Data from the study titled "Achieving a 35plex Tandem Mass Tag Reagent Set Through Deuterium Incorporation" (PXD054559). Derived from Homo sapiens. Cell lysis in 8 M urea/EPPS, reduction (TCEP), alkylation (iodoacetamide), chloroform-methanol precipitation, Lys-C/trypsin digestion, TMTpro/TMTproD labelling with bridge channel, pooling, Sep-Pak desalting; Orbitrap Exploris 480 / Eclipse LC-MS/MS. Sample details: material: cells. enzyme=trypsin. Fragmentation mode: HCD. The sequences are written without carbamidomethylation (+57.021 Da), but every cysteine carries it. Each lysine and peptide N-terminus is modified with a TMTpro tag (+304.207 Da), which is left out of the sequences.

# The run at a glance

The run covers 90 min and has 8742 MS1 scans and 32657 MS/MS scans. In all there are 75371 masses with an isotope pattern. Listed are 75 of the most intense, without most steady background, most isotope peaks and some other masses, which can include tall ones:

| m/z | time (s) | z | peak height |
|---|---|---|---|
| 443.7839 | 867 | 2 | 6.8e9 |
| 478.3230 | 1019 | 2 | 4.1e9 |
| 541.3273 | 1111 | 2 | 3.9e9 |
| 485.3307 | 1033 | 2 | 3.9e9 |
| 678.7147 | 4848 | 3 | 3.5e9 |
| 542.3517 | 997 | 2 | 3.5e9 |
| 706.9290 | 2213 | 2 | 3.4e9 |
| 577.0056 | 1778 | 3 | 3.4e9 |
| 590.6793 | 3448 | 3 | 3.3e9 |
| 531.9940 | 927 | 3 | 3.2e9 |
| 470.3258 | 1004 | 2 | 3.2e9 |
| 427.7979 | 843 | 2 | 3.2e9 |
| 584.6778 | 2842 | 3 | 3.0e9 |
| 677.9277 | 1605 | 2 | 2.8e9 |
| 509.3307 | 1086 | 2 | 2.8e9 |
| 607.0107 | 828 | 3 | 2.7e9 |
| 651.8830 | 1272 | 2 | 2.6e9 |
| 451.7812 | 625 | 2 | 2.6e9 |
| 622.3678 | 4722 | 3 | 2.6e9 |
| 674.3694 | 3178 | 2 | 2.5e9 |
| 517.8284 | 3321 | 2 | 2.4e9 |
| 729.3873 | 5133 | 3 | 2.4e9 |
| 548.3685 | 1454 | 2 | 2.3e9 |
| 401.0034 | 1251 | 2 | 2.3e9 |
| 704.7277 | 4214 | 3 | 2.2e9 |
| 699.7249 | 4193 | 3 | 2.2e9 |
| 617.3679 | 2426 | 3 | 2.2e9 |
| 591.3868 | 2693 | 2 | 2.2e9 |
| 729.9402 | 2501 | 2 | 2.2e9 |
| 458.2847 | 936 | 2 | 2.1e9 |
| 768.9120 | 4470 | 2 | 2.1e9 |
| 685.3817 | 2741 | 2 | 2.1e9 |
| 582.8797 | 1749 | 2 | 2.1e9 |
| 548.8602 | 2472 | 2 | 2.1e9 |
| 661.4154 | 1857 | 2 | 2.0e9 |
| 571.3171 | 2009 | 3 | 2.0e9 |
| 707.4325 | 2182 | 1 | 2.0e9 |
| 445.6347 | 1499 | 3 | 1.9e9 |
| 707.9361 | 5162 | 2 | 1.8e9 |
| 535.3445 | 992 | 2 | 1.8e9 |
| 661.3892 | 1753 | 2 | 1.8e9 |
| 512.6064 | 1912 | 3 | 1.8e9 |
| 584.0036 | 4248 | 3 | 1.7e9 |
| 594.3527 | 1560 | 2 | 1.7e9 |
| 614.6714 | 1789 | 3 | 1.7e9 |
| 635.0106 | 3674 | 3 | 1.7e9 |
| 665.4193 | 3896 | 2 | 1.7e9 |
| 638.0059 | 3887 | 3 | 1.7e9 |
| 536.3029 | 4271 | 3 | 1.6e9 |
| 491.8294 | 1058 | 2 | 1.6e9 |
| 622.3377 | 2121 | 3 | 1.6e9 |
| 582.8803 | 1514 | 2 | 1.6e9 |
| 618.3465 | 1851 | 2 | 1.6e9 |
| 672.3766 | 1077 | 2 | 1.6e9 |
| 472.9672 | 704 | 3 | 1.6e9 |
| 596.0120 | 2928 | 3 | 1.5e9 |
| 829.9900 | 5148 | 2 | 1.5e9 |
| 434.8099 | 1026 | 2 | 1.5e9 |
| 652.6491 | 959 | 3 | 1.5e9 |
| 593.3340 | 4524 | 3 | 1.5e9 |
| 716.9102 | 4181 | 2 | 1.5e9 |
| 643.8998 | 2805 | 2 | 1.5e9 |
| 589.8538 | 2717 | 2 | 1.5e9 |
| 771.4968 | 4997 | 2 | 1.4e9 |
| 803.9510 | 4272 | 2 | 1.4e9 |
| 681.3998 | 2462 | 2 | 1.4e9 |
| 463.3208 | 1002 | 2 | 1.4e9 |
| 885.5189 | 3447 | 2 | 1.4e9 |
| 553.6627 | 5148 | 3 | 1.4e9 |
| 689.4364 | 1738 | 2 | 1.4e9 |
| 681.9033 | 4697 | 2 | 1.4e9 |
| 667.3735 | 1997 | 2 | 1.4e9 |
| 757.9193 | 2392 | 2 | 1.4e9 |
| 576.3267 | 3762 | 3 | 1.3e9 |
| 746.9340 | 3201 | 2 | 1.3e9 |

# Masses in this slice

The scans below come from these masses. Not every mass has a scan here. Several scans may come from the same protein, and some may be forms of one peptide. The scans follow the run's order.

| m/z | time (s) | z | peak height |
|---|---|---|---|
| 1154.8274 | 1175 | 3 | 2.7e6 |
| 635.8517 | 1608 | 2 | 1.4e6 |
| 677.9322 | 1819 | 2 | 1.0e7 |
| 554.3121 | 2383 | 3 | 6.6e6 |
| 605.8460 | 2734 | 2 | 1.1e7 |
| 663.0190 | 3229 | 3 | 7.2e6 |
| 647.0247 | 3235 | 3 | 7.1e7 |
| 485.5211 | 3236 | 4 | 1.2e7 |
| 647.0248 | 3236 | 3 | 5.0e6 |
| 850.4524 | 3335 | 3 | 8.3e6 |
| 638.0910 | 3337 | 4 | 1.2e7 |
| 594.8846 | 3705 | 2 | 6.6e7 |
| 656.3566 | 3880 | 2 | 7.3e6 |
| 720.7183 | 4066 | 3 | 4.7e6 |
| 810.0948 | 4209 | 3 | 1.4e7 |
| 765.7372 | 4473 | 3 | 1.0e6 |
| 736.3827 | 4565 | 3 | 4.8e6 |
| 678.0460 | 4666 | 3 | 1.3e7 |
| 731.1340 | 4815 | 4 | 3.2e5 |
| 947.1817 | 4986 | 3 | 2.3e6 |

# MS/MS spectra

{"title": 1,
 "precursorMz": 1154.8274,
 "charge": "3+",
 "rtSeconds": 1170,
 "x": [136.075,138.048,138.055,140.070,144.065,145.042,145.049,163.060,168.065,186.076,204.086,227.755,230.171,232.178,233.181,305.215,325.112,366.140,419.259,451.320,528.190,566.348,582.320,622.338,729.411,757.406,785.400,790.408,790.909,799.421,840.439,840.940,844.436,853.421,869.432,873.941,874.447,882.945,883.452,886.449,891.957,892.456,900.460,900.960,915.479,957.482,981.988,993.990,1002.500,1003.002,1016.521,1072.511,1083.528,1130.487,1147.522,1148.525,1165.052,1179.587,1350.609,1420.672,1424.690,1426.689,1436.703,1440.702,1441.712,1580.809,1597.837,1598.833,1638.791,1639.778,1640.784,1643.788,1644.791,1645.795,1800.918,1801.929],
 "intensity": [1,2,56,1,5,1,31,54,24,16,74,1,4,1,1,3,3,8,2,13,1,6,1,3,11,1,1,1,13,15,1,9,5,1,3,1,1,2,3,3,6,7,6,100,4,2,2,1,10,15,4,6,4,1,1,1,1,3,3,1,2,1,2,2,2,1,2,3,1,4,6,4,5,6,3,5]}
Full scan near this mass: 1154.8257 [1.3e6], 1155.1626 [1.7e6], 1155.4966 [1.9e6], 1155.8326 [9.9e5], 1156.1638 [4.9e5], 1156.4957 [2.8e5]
Assignments:
m/z 136.075: immonium Y
m/z 138.055: oxonium HexNAc fragment
m/z 144.065: oxonium HexNAc fragment
m/z 168.065: oxonium HexNAc-2H2O
m/z 186.076: oxonium HexNAc-H2O
m/z 204.086: oxonium HexNAc
m/z 305.215: tag ion
m/z 366.140: oxonium HexHexNAc
m/z 419.259: b1
m/z 451.320: y1
m/z 528.190: oxonium Hex2HexNAc
m/z 566.348: y2
m/z 582.320: b2
m/z 729.411: y3
m/z 799.421: Y0^2
m/z 844.436: y4
m/z 869.432: b5
m/z 900.960: Y1^2
m/z 915.479: y5
m/z 1002.500: Y2^2
m/z 1003.002: Y2^2 isotope
m/z 1016.521: y6
m/z 1083.528: Y3^2
m/z 1130.487: b7-17
m/z 1147.522: b7
m/z 1148.525: b7 isotope
m/z 1179.587: y7
m/z 1597.837: Y0
m/z 1598.833: Y0 isotope
m/z 1800.918: Y1
m/z 1801.929: Y1 isotope
Top candidate: N[Glycan:HexNAc2Hex9]YTADYDK
Certainty: 90%

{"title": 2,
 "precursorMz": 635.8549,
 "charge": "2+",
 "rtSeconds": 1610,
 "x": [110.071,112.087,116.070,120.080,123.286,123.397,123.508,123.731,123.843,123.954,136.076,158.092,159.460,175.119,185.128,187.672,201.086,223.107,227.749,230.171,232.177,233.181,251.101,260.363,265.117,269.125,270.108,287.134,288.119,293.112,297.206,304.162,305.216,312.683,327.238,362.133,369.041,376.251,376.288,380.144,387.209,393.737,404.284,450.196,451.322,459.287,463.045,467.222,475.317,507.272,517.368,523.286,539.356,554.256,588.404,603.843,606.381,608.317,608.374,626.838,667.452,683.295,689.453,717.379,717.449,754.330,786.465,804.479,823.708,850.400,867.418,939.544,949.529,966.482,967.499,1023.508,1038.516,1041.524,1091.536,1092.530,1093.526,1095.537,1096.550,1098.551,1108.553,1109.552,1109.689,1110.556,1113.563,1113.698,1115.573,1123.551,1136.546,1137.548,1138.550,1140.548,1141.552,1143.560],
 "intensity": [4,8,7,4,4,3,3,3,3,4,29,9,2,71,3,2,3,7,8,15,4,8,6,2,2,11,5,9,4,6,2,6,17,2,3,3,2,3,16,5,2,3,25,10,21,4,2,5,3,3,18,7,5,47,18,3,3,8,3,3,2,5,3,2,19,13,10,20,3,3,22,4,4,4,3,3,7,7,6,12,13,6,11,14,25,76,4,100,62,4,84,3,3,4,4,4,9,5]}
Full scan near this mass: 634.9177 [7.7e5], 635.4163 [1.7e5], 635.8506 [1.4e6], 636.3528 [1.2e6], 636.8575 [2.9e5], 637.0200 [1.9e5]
Assignments:
m/z 112.087: immonium R-17
m/z 136.076: immonium Y
m/z 158.092: y1-17
m/z 175.119: y1
m/z 270.108: AES-18 internal
m/z 287.134: y2-17
m/z 288.119: AES internal
m/z 304.162: y2
m/z 305.216: tag ion
m/z 362.133: ESY-18 internal
m/z 376.288: a1
m/z 380.144: ESY internal
m/z 404.284: b1
m/z 450.196: y3-17
m/z 467.222: y3
m/z 517.368: b2
m/z 554.256: y4
m/z 588.404: b3
m/z 626.838: p-18^2
m/z 683.295: y5
m/z 689.453: a4
m/z 717.449: b4
m/z 754.330: y6
m/z 786.465: b5-18
m/z 804.479: b5
m/z 850.400: y7-17
m/z 867.418: y7
m/z 949.529: b6-18
Top candidate: VLAESYER
Certainty: 99%

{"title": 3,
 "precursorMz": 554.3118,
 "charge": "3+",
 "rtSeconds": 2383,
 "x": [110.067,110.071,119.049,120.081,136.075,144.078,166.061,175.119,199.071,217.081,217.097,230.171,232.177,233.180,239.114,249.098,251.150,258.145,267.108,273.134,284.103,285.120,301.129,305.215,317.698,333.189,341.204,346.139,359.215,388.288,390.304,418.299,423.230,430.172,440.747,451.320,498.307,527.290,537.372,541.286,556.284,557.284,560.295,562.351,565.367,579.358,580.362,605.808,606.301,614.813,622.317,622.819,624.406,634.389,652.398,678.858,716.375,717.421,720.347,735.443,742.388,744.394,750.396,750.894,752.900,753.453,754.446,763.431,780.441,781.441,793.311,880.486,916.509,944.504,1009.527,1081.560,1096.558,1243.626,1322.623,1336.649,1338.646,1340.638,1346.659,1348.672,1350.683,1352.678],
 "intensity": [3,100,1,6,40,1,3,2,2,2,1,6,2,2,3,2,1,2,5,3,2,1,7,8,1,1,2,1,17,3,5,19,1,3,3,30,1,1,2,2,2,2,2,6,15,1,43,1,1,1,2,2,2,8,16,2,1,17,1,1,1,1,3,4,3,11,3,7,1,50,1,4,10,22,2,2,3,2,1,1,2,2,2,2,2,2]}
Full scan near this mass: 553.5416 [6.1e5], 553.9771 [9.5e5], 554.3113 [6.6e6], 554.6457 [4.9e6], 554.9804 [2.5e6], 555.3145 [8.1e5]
Assignments:
m/z 110.071: immonium H
m/z 120.081: immonium F
m/z 136.075: immonium Y
m/z 199.071: SE-18 internal
m/z 217.081: SE internal
m/z 239.114: HE-28 internal
m/z 249.098: HE-18 internal
m/z 267.108: HE internal
m/z 273.134: YH-28 internal
m/z 301.129: YH internal
m/z 305.215: tag ion
m/z 359.215: y3^2
m/z 390.304: a1
m/z 418.299: b1
m/z 430.172: EYH internal
m/z 440.747: y4^2
m/z 451.320: y1
m/z 537.372: a2
m/z 541.286: b6^2
m/z 562.351: y2-18
m/z 565.367: b2
m/z 580.362: y2
m/z 605.808: b7^2
m/z 622.317: y7^2
m/z 622.819: y7^2 isotope
m/z 624.406: a3
m/z 634.389: b3-18
m/z 652.398: b3
m/z 717.421: y3
m/z 763.431: b4-18
m/z 781.441: b4
m/z 880.486: y4
m/z 916.509: a5
m/z 944.504: b5
m/z 1009.527: y5
m/z 1081.560: b6
m/z 1096.558: y6
m/z 1243.626: y7
Top candidate: LFSEYHEK
Certainty: 99%

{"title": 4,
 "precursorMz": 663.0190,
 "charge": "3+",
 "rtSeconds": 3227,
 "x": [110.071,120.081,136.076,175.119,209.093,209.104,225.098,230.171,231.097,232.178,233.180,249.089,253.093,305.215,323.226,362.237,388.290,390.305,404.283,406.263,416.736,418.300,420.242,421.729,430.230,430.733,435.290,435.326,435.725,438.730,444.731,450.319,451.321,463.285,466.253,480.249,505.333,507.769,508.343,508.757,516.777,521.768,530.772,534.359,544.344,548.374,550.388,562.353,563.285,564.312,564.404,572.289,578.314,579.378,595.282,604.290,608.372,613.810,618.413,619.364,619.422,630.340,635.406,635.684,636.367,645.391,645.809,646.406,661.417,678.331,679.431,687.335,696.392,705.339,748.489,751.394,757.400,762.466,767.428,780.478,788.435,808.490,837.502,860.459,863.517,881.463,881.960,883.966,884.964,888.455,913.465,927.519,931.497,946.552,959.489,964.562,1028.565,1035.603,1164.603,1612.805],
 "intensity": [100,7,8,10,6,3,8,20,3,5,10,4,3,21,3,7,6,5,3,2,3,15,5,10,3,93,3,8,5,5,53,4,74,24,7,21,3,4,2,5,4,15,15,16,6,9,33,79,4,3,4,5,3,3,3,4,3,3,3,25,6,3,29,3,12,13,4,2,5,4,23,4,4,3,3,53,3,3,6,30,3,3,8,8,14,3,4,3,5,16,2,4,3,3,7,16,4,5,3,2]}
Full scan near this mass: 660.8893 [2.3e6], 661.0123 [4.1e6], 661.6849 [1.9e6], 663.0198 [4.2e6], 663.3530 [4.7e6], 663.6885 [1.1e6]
Assignments:
m/z 110.071: immonium H
m/z 209.104: HA internal
m/z 225.098: DH-28 internal
m/z 231.097: TE internal
m/z 249.089: TM[Oxidation] internal
m/z 253.093: DH internal
m/z 305.215: tag ion
m/z 390.305: a1
m/z 418.300: b1
m/z 435.725: b4-18^2
m/z 444.731: b4^2
m/z 451.321: y1
m/z 480.249: b5^2
m/z 521.768: b6-18^2
m/z 530.772: b6^2
m/z 550.388: y2
m/z 595.282: b7-18^2
m/z 604.290: b7^2
m/z 608.372: a2
m/z 636.367: b2
m/z 645.809: b8-18^2
m/z 661.417: y3-18
m/z 679.431: y3
m/z 751.394: b3
m/z 762.466: y4-18
m/z 780.478: y4
m/z 860.459: a4
m/z 863.517: y5-64
m/z 888.455: b4
m/z 927.519: y5
m/z 931.497: a5
m/z 959.489: b5
m/z 964.562: y6-64
m/z 1028.565: y6
m/z 1035.603: y7-64
Top candidate: LW[Dioxidation]DHATM[Oxidation]TEVK
Certainty: 90%

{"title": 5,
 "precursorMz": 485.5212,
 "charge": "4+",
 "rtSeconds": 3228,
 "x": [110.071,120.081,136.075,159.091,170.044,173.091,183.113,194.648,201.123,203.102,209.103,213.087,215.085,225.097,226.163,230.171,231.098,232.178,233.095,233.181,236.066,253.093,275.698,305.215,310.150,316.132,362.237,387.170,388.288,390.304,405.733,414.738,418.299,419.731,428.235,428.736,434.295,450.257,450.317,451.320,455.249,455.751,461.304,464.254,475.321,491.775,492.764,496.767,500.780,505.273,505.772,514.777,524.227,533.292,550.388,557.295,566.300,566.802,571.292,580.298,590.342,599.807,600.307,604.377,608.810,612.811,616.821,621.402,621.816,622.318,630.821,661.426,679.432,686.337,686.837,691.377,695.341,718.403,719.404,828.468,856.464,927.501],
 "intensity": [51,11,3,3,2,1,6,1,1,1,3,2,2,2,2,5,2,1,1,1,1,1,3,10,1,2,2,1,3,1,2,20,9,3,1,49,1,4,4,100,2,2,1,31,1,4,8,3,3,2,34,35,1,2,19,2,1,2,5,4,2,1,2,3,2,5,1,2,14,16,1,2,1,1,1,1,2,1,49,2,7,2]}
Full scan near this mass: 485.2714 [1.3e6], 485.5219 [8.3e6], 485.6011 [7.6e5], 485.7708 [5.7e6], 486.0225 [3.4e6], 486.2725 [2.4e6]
Compared with scan 4, this peptide measures about 47.98 Da lighter. Recurring here: scan 4's b1, y1, y2 and y3. Shifted by that mass, divided by the ion's charge: that scan's b7^2 to 580.298.
Assignments:
m/z 110.071: immonium H
m/z 159.091: immonium W
m/z 173.091: AT internal
m/z 203.102: TE-28 internal
m/z 209.103: HA internal
m/z 213.087: TE-18 internal
m/z 215.085: TM-18 internal
m/z 225.097: DH-28 internal
m/z 226.163: y1^2
m/z 231.098: TE internal
m/z 233.095: TM internal
m/z 253.093: DH internal
m/z 275.698: y2^2
m/z 305.215: tag ion
m/z 310.150: HAT internal
m/z 390.304: a1
m/z 418.299: b1
m/z 419.731: b4-18^2
m/z 428.736: b4^2
m/z 434.295: y1-17
m/z 451.320: y1
m/z 455.249: b5-18^2
m/z 455.751: b5-18^2 isotope
m/z 464.254: b5^2
m/z 505.772: b6-18^2
m/z 514.777: b6^2
m/z 550.388: y2
m/z 571.292: b7-18^2
m/z 580.298: b7^2
m/z 604.377: b2
m/z 621.816: b8-18^2
m/z 622.318: b8-18^2 isotope
m/z 630.821: b8^2
m/z 661.426: y3-18
m/z 679.432: y3
m/z 686.337: b9-18^2
m/z 686.837: b9-18^2 isotope
m/z 695.341: b9^2
m/z 719.404: b3
m/z 828.468: a4
m/z 856.464: b4
m/z 927.501: b5
Top candidate: LWDHATMTEVK
Certainty: 99%

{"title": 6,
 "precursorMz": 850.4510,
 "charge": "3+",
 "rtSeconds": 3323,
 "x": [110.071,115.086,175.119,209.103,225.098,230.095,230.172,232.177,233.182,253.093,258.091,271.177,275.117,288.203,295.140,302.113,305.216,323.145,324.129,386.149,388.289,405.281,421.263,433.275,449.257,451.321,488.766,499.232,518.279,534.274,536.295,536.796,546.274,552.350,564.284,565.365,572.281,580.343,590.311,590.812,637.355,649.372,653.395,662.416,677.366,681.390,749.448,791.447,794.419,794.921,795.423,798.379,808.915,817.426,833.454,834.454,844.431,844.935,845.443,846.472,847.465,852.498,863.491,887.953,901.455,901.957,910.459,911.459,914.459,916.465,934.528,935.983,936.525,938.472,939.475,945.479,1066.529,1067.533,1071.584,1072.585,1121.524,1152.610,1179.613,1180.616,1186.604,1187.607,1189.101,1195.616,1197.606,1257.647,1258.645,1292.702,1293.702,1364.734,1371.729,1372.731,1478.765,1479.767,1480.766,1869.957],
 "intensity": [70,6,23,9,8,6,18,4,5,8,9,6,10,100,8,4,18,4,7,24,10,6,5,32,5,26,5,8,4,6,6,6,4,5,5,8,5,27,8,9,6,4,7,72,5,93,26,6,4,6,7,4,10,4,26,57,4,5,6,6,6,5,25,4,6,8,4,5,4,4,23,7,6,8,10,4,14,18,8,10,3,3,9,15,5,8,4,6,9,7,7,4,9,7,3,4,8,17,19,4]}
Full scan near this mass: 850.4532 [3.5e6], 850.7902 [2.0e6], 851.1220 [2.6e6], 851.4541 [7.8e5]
Assignments:
m/z 110.071: immonium H
m/z 209.103: HA internal
m/z 225.098: DH-28 internal
m/z 230.095: PC-28 internal
m/z 253.093: DH internal
m/z 258.091: PC internal
m/z 305.216: tag ion
m/z 323.145: HAN internal
m/z 324.129: ADH internal
m/z 386.149: PCQ internal
m/z 405.281: a1
m/z 433.275: b1
m/z 451.321: y1
m/z 499.232: PCQL internal
m/z 536.295: y7^2
m/z 536.796: y7^2 isotope
m/z 552.350: a2
m/z 565.365: y2
m/z 580.343: b2
m/z 653.395: a3
m/z 662.416: y3
m/z 677.366: y10-17^2
m/z 681.390: b3
m/z 749.448: y4
m/z 846.472: y5-17
m/z 863.491: y5
m/z 934.528: y6
m/z 938.472: b5
m/z 1066.529: b6
m/z 1067.533: b6 isotope
m/z 1071.584: y7
m/z 1072.585: y7 isotope
m/z 1179.613: b7
m/z 1186.604: y8
m/z 1257.647: y9
m/z 1258.645: y9 isotope
m/z 1292.702: b8
m/z 1478.765: b10
Top candidate: QFTPCQLLADHANSPNK
Certainty: 99%

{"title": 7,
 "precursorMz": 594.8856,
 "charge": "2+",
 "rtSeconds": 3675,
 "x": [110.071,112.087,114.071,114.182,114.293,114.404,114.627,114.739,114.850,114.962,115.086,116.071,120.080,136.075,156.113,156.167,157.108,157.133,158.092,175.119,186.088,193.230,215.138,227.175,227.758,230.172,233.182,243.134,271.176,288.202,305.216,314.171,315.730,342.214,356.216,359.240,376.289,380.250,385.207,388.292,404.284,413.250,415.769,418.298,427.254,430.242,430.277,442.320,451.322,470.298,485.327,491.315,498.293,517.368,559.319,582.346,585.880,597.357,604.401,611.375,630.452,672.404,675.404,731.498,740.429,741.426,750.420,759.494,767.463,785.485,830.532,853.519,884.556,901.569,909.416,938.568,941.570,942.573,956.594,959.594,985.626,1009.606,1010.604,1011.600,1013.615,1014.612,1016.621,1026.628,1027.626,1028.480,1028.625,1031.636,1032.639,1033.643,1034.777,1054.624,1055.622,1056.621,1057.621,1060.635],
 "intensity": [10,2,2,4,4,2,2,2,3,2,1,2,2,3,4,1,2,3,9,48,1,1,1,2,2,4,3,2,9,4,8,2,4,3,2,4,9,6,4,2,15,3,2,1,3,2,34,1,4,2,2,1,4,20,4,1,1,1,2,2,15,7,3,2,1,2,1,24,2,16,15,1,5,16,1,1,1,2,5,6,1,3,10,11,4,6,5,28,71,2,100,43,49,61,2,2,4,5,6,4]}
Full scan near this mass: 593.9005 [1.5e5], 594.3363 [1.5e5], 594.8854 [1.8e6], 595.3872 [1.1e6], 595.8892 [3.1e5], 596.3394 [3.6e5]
Assignments:
m/z 112.087: immonium R-17
m/z 157.108: y1-18
m/z 158.092: y1-17
m/z 175.119: y1
m/z 271.176: y2-17
m/z 288.202: y2
m/z 305.216: tag ion
m/z 314.171: LEA internal
m/z 342.214: y3-17
m/z 356.216: LLE internal
m/z 359.240: y3
m/z 376.289: a1
m/z 385.207: LEAA internal
m/z 404.284: b1
m/z 413.250: y4-17
m/z 427.254: LLEA internal
m/z 430.277: y4
m/z 517.368: b2
m/z 559.319: y5
m/z 585.880: p-18^2
m/z 630.452: b3
m/z 672.404: y6
m/z 731.498: a4
m/z 759.494: b4
m/z 785.485: y7
m/z 830.532: b5
m/z 901.569: b6
Top candidate: VLLEAAIR
Certainty: 99%

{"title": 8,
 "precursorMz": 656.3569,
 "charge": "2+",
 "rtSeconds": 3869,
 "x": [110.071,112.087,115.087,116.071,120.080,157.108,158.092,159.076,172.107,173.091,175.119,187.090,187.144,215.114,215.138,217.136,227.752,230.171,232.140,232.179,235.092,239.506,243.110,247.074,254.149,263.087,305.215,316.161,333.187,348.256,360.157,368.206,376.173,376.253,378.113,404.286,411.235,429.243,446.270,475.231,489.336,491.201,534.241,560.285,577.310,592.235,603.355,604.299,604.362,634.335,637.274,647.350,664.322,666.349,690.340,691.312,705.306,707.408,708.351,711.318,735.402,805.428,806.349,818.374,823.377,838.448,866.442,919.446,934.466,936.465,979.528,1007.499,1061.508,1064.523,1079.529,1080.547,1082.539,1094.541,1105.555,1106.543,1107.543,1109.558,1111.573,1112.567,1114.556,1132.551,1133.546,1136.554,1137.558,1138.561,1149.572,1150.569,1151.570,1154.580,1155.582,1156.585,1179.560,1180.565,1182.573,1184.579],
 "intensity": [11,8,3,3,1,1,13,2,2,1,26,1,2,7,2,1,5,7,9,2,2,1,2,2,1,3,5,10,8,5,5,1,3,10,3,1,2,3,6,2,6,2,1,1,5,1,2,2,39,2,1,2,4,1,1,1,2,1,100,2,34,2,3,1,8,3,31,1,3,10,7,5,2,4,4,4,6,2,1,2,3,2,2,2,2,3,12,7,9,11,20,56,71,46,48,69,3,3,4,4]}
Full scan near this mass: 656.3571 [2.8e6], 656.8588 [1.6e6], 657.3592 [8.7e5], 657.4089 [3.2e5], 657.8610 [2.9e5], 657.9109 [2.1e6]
Assignments:
m/z 112.087: immonium R-17
m/z 157.108: y1-18
m/z 158.092: y1-17
m/z 175.119: y1
m/z 215.114: y2-17
m/z 232.140: y2
m/z 305.215: tag ion
m/z 316.161: y3-17
m/z 333.187: y3
m/z 348.256: a1
m/z 360.157: LDM internal
m/z 376.173: MML internal
m/z 376.253: b1
m/z 378.113: DMM internal
m/z 429.243: y4-17
m/z 446.270: y4
m/z 489.336: b2
m/z 491.201: LDMM internal
m/z 560.285: y5-17
m/z 577.310: y5
m/z 604.362: b3
m/z 647.350: p-18^2
m/z 690.340: y6-18
m/z 707.408: a4
m/z 708.351: y6
m/z 735.402: b4
m/z 806.349: y7-17
m/z 823.377: y7
m/z 838.448: a5
m/z 866.442: b5
m/z 919.446: y8-17
m/z 936.465: y8
m/z 979.528: b6
Top candidate: ALDMMLTGR
Certainty: 99%

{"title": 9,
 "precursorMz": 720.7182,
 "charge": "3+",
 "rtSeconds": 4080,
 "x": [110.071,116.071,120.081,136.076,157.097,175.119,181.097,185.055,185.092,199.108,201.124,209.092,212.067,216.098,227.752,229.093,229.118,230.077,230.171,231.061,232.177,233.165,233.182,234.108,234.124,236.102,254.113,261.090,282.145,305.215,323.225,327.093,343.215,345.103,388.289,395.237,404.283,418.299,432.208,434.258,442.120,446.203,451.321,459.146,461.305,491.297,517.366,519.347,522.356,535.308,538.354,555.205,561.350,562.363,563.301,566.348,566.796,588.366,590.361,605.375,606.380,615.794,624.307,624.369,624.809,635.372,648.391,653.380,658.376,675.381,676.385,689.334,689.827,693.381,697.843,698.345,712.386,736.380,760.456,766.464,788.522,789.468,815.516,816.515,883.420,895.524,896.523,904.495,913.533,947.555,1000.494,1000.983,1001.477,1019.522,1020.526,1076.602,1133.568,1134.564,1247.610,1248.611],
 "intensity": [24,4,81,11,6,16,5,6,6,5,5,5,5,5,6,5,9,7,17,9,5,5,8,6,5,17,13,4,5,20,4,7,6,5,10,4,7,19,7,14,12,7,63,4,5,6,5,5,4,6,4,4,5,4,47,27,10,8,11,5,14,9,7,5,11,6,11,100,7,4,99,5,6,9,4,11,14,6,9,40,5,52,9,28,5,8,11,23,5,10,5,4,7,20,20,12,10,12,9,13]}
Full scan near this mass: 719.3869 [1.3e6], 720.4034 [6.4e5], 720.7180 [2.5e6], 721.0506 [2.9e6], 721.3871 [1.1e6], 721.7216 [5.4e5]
Assignments:
m/z 120.081: immonium F
m/z 201.124: IS internal
m/z 229.093: NN internal
m/z 229.118: LD internal
m/z 230.077: DN internal
m/z 231.061: DD internal
m/z 305.215: tag ion
m/z 345.103: DDN internal
m/z 434.258: b1
m/z 451.321: y1
m/z 459.146: DDNN internal
m/z 535.308: a2
m/z 563.301: b2
m/z 566.348: y2
m/z 635.372: y3-18
m/z 648.391: a3
m/z 653.380: y3
m/z 658.376: b3-18
m/z 676.385: b3
m/z 766.464: y4
m/z 789.468: b4
m/z 895.524: y5-18
m/z 904.495: b5
m/z 913.533: y5
m/z 1019.522: b6
m/z 1020.526: b6 isotope
m/z 1133.568: b7
m/z 1134.564: b7 isotope
m/z 1247.610: b8
m/z 1248.611: b8 isotope
Top candidate: EELLDDNNFISDK
Certainty: 99%

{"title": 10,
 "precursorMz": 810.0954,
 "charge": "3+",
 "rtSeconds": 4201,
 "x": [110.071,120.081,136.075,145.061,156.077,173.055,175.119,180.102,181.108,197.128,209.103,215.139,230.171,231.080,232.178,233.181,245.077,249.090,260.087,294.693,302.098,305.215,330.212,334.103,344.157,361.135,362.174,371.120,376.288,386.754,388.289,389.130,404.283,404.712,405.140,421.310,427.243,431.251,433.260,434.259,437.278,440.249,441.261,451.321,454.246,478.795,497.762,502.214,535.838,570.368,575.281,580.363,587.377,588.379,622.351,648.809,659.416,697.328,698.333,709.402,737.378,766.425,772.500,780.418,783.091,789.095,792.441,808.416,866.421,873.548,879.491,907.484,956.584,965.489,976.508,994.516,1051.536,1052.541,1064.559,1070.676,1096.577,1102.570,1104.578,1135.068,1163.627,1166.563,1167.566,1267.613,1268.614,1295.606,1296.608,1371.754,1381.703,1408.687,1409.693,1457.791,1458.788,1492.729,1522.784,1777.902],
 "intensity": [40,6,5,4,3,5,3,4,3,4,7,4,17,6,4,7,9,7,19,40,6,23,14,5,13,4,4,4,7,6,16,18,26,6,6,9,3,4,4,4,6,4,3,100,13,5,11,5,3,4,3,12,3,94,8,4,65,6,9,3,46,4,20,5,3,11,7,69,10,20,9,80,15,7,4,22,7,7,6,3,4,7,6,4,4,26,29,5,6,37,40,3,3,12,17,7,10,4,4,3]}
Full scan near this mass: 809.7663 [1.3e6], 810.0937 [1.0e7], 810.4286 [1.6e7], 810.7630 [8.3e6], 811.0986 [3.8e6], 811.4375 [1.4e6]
Assignments:
m/z 110.071: immonium H
m/z 145.061: SG internal
m/z 173.055: GD internal
m/z 181.108: AH-28 internal
m/z 197.128: TL-18 internal
m/z 209.103: AH internal
m/z 215.139: TL internal
m/z 231.080: M[Oxidation]T-18 internal
m/z 245.077: DE internal
m/z 249.090: M[Oxidation]T internal
m/z 260.087: SGD internal
m/z 294.693: y2^2
m/z 302.098: GDE internal
m/z 305.215: tag ion
m/z 330.212: y3^2
m/z 334.103: W[Dioxidation]D internal
m/z 362.174: LM[Oxidation]T internal
m/z 376.288: a1
m/z 386.754: y4^2
m/z 389.130: SGDE internal
m/z 404.283: b1
m/z 405.140: W[Dioxidation]DA internal
m/z 437.278: y5^2
m/z 451.321: y1
m/z 570.368: y2-18
m/z 588.379: y2
m/z 622.351: b2
m/z 659.416: y3
m/z 737.378: b3
m/z 772.500: y4
m/z 780.418: a4
m/z 808.416: b4
m/z 873.548: y5
m/z 879.491: a5
m/z 907.484: b5
m/z 956.584: y6-64
m/z 976.508: b6-18
m/z 994.516: b6
m/z 1051.536: b7
m/z 1052.541: b7 isotope
m/z 1166.563: b8
m/z 1167.566: b8 isotope
m/z 1267.613: a9
m/z 1268.614: a9 isotope
m/z 1295.606: b9
m/z 1296.608: b9 isotope
m/z 1408.687: b10
m/z 1409.693: b10 isotope
m/z 1457.791: y11-64
m/z 1458.788: y11-64 isotope
Top candidate: VW[Dioxidation]DAVSGDELM[Oxidation]TLAHK
Certainty: 90%

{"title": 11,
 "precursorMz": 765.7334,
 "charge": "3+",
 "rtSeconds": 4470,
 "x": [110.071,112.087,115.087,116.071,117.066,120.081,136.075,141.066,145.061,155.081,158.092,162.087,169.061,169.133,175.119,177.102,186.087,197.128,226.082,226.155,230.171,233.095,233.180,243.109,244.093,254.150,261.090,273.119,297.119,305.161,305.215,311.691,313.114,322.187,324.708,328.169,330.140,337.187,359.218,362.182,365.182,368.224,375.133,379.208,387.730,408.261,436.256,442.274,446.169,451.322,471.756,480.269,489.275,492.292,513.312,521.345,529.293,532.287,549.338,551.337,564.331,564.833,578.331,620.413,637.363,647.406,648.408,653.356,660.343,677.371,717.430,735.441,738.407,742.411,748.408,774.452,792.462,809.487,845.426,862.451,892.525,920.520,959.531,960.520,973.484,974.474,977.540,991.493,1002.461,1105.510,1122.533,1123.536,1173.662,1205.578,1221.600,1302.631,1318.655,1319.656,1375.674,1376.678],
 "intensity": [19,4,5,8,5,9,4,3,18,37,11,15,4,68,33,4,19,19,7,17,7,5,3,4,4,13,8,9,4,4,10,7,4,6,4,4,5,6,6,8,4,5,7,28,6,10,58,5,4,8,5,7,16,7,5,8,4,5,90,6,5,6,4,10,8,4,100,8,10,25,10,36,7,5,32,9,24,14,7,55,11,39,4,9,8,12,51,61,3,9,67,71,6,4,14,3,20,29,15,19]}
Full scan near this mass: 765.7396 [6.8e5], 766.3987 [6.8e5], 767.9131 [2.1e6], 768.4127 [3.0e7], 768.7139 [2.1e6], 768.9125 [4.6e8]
Assignments:
m/z 112.087: immonium R-17
m/z 117.066: SG-28 internal
m/z 120.081: immonium F
m/z 145.061: SG internal
m/z 155.081: GP internal
m/z 158.092: y1-17
m/z 169.133: PV-28 internal
m/z 175.119: y1
m/z 186.087: GQ internal
m/z 197.128: PV internal
m/z 226.082: EN-18 internal
m/z 233.095: ME-28 internal
m/z 243.109: GQG internal
m/z 244.093: EN internal
m/z 254.150: GPV internal
m/z 261.090: ME internal
m/z 273.119: SGQ internal
m/z 305.161: y2-17
m/z 305.215: tag ion
m/z 322.187: y2
m/z 328.169: PVM internal
m/z 330.140: SGQG internal
m/z 362.182: y3-17
m/z 375.133: MEN internal
m/z 379.208: y3
m/z 408.261: a1
m/z 436.256: b1
m/z 446.169: MENA internal
m/z 492.292: y4
m/z 521.345: a2
m/z 532.287: y5-17
m/z 549.338: b2
m/z 620.413: a3
m/z 648.408: b3
m/z 660.343: y6-17
m/z 677.371: y6
m/z 717.430: b4-18
m/z 735.441: b4
m/z 748.408: y7
m/z 774.452: b5-18
m/z 792.462: b5
m/z 845.426: y8-17
m/z 862.451: y8
m/z 892.525: a6
m/z 920.520: b6
m/z 959.531: b7-18
m/z 960.520: b7-17
m/z 973.484: y9-18
m/z 974.474: y9-17
m/z 977.540: b7
m/z 991.493: y9
m/z 1105.510: y10-17
m/z 1122.533: y10
m/z 1123.536: y10 isotope
m/z 1173.662: b9
m/z 1221.600: y11
m/z 1318.655: y12
m/z 1319.656: y12 isotope
m/z 1375.674: y13
m/z 1376.678: y13 isotope
Top candidate: MLVSGQGPVMENAQGLGFR
Certainty: 99%

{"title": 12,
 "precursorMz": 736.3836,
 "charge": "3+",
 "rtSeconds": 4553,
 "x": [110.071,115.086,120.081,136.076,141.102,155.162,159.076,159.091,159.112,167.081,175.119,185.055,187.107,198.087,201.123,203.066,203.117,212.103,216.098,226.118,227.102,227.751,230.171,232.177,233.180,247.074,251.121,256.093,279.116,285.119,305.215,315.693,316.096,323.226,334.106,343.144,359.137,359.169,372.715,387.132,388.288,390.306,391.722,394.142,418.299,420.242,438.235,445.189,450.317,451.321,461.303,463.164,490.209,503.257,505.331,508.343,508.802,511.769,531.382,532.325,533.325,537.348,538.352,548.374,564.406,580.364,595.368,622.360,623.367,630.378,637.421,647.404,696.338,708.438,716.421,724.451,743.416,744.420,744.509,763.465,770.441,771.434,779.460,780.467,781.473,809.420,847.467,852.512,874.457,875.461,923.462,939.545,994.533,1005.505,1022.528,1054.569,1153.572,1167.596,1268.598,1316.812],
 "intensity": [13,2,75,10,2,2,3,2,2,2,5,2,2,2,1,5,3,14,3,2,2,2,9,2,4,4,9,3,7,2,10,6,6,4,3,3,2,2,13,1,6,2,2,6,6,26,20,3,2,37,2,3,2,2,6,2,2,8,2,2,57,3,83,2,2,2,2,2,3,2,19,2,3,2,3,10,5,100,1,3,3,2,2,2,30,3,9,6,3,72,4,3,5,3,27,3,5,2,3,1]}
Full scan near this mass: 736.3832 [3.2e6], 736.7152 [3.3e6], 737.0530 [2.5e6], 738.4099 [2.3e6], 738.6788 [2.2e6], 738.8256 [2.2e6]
Assignments:
m/z 120.081: immonium F
m/z 159.076: SA internal
m/z 159.112: SV-28 internal
m/z 185.055: DS-18 internal
m/z 187.107: SV internal
m/z 198.087: SAG-18 internal
m/z 203.066: DS internal
m/z 212.103: PN internal
m/z 216.098: SAG internal
m/z 247.074: MD internal
m/z 251.121: MF-28 internal
m/z 279.116: MF internal
m/z 305.215: tag ion
m/z 316.096: MDS-18 internal
m/z 334.106: MDS internal
m/z 343.144: PNM internal
m/z 394.142: FMD internal
m/z 420.242: b1
m/z 451.321: y1
m/z 490.209: PNMF internal
m/z 505.331: a2
m/z 533.325: b2
m/z 538.352: y2
m/z 630.378: b3
m/z 637.421: y3
m/z 724.451: y4
m/z 744.420: b4
m/z 763.465: y5-18
m/z 781.473: y5
m/z 847.467: a5
m/z 852.512: y6
m/z 875.461: b5
m/z 939.545: y7
m/z 994.533: a6
m/z 1005.505: b6-17
m/z 1022.528: b6
m/z 1054.569: y8
m/z 1153.572: b7
m/z 1167.596: y9-18
m/z 1268.598: b8
Top candidate: DIPNMFMDSAGSVSK
Certainty: 99%

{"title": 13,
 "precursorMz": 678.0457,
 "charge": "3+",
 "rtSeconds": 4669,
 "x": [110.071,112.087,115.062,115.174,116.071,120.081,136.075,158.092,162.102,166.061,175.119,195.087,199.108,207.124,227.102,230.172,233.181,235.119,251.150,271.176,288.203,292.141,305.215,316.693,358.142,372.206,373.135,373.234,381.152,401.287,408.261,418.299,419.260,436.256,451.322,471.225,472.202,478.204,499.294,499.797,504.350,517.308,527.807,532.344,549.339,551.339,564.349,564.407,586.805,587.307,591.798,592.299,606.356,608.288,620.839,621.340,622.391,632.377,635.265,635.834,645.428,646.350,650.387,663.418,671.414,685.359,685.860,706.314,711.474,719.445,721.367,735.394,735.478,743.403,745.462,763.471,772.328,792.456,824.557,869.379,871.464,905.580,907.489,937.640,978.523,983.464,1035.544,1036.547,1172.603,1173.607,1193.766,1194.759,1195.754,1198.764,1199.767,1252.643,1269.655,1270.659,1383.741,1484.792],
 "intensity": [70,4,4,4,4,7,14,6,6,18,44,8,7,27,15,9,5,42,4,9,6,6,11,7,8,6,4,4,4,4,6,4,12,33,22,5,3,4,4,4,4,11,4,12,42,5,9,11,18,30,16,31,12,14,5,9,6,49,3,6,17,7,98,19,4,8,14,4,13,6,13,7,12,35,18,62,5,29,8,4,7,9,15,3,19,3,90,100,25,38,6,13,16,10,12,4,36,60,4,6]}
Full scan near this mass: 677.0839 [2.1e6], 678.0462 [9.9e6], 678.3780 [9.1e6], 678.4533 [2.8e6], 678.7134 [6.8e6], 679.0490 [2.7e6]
Assignments:
m/z 110.071: immonium H
m/z 112.087: immonium R-17
m/z 136.075: immonium Y
m/z 158.092: y1-17
m/z 175.119: y1
m/z 195.087: HG internal
m/z 207.124: PH-28 internal
m/z 235.119: PH internal
m/z 271.176: y2-17
m/z 288.203: y2
m/z 292.141: PHG internal
m/z 305.215: tag ion
m/z 373.135: GADE internal
m/z 381.152: HGAD internal
m/z 401.287: y3
m/z 408.261: a1
m/z 436.256: b1
m/z 478.204: PHGAD internal
m/z 499.294: b6^2
m/z 499.797: b6^2 isotope
m/z 527.807: b7^2
m/z 549.339: b2
m/z 564.349: y4
m/z 586.805: y10^2
m/z 620.839: b9^2
m/z 622.391: a3
m/z 632.377: b3-18
m/z 650.387: b3
m/z 663.418: y5
m/z 685.359: b10^2
m/z 735.478: a4
m/z 745.462: b4-18
m/z 763.471: b4
m/z 792.456: y6
m/z 907.489: y7
m/z 978.523: y8
m/z 1035.544: y9
m/z 1036.547: y9 isotope
m/z 1172.603: y10
m/z 1252.643: y11-17
m/z 1269.655: y11
Top candidate: MLTLPHGADEVYILR
Certainty: 99%

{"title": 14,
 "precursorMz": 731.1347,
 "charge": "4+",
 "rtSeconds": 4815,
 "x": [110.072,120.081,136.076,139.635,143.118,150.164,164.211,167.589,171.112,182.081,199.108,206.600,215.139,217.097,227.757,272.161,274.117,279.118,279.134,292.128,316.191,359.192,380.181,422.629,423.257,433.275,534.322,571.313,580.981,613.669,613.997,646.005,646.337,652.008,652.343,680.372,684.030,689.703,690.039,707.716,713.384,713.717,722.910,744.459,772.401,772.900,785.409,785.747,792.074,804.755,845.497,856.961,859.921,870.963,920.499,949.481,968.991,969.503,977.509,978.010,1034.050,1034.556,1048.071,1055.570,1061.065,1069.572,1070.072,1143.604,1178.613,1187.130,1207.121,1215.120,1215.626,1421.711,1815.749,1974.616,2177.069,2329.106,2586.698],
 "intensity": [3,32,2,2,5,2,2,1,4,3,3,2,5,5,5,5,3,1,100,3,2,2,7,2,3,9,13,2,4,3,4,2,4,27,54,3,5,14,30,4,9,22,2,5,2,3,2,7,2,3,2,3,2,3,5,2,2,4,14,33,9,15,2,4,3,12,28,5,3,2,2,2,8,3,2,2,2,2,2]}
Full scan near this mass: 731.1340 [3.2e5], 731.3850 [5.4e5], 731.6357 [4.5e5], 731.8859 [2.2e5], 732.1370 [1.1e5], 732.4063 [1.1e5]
Assignments:
m/z 110.072: immonium H
m/z 120.081: immonium F
m/z 136.076: immonium Y
m/z 143.118: GI-28 internal
m/z 171.112: GI internal
m/z 182.081: y1
m/z 199.108: TP internal
m/z 215.139: LT internal
m/z 272.161: GIT internal
m/z 274.117: FSG-18 internal
m/z 279.134: y2
m/z 292.128: FSG internal
m/z 359.192: SGIT internal
m/z 380.181: y3
m/z 433.275: b1
m/z 534.322: b2
m/z 613.669: b14^3
m/z 652.008: b15^3
m/z 652.343: b15^3 isotope
m/z 689.703: b16^3
m/z 690.039: b16^3 isotope
m/z 713.384: b17^3
m/z 713.717: b17^3 isotope
m/z 744.459: b4
m/z 772.401: b11^2
m/z 772.900: b11^2 isotope
m/z 845.497: b5
m/z 968.991: b15-17^2
m/z 977.509: b15^2
m/z 978.010: b15^2 isotope
m/z 1034.050: b16^2
m/z 1034.556: b16^2 isotope
m/z 1061.065: b17-17^2
m/z 1069.572: b17^2
m/z 1070.072: b17^2 isotope
m/z 1215.120: b20^2
Top candidate: QTPLTCSGHTRPVVDLAFSGITPY
Certainty: 99%

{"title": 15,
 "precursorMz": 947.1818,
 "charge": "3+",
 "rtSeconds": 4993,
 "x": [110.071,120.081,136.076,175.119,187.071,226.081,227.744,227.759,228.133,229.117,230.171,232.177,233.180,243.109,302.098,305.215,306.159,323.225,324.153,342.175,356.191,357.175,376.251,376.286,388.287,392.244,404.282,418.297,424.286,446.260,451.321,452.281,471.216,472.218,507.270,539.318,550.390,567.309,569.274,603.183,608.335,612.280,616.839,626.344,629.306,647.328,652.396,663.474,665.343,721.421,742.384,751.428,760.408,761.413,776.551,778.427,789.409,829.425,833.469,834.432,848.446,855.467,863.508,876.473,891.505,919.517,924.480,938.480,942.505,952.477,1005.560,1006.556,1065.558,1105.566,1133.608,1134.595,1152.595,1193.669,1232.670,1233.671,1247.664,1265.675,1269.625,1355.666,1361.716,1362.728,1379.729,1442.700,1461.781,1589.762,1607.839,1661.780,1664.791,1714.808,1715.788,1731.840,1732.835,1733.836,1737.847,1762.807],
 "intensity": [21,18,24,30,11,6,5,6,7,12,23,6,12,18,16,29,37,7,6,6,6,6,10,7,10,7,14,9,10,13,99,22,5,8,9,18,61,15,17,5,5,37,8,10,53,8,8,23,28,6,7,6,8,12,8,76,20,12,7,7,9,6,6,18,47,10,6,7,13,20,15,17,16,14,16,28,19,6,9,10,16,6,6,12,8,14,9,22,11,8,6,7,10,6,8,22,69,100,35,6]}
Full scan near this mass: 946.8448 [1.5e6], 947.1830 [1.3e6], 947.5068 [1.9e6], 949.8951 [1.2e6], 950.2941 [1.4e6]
Assignments:
m/z 302.098: GED internal
m/z 305.215: tag ion
m/z 342.175: NQV internal
m/z 356.191: INQ internal
m/z 357.175: QVE internal
m/z 392.244: b1
m/z 451.321: y1
m/z 471.216: NQVE internal
m/z 507.270: b2
m/z 539.318: y7^2
m/z 550.390: y2
m/z 647.328: b4-18
m/z 663.474: y3
m/z 665.343: b4
m/z 760.408: b5-18
m/z 761.413: b5-18 isotope
m/z 776.551: y4
m/z 778.427: b5
m/z 863.508: a6
m/z 891.505: b6
m/z 1005.560: b7
m/z 1006.556: b7 isotope
m/z 1133.608: b8
m/z 1232.670: b9
m/z 1233.671: b9 isotope
m/z 1361.716: b10
m/z 1362.728: b10 isotope
Top candidate: SDGTLINQVEVGEDGEDLLVK selected as M+1
Certainty: 99%

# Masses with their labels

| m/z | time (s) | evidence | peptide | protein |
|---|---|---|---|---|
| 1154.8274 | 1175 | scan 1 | N[Glycan:HexNAc2Hex9]YTADYDK | ERLIN2 (or a close relative) |
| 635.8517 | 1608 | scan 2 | VLAESYER | ACO1 |
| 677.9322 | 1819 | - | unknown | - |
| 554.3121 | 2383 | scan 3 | LFSEYHEK | HDHD5 |
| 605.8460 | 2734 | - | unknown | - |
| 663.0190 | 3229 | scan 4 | LW[Dioxidation]DHATM[Oxidation]TEVK | STRAP |
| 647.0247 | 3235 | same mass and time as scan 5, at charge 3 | LWDHATMTEVK | STRAP |
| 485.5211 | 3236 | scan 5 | LWDHATMTEVK | STRAP |
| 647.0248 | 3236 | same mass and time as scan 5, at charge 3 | LWDHATMTEVK | STRAP |
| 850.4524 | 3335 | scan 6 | QFTPCQLLADHANSPNK | HADHA |
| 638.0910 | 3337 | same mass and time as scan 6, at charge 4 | QFTPCQLLADHANSPNK | HADHA |
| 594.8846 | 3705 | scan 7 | VLLEAAIR | ACO1 |
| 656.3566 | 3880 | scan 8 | ALDMMLTGR | HADHA |
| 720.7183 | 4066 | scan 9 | EELLDDNNFISDK | ZNF644 |
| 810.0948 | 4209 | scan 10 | VW[Dioxidation]DAVSGDELM[Oxidation]TLAHK | STRAP |
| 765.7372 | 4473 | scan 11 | MLVSGQGPVMENAQGLGFR | HDHD5 |
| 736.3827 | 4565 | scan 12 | DIPNMFMDSAGSVSK | ERLIN2 |
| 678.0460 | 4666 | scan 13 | MLTLPHGADEVYILR | ZNF644 |
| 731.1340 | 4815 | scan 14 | QTPLTCSGHTRPVVDLAFSGITPY | STRAP |
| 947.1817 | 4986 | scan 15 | SDGTLINQVEVGEDGEDLLVK selected as M+1 | ZNF644 |

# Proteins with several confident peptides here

- Scans 1 and 12: 2 peptides of Erlin-2 (ERLIN2, O94905). These scans cover residues 106-113 and 300-314 of its 339 residues. 1 of the peptides could also come from a close relative.
- Scans 2 and 7: 2 peptides of Cytoplasmic aconitate hydratase (ACO1, P21399). These scans cover residues 41-48 and 795-802 of its 889 residues.
- Scans 3 and 11: 2 peptides of Haloacid dehalogenase-like hydrolase domain-containing 5 (HDHD5, Q9BXW7). These scans cover residues 125-132 and 134-152 of its 423 residues.
- Scans 4, 5, 10 and 14: 3 peptides of Serine-threonine kinase receptor-associated protein (STRAP, Q9Y3F4). These scans cover residues 5-28, 85-100 and 168-178 of its 350 residues.
- Scans 6 and 8: 2 peptides of Trifunctional enzyme subunit alpha, mitochondrial (HADHA, P40939). These scans cover residues 197-205 and 743-759 of its 763 residues.
- Scans 9, 13 and 15: 3 peptides of Zinc finger protein 644 (ZNF644, Q9H582). These scans cover residues 40-52, 214-234 and 1248-1262 of its 1327 residues.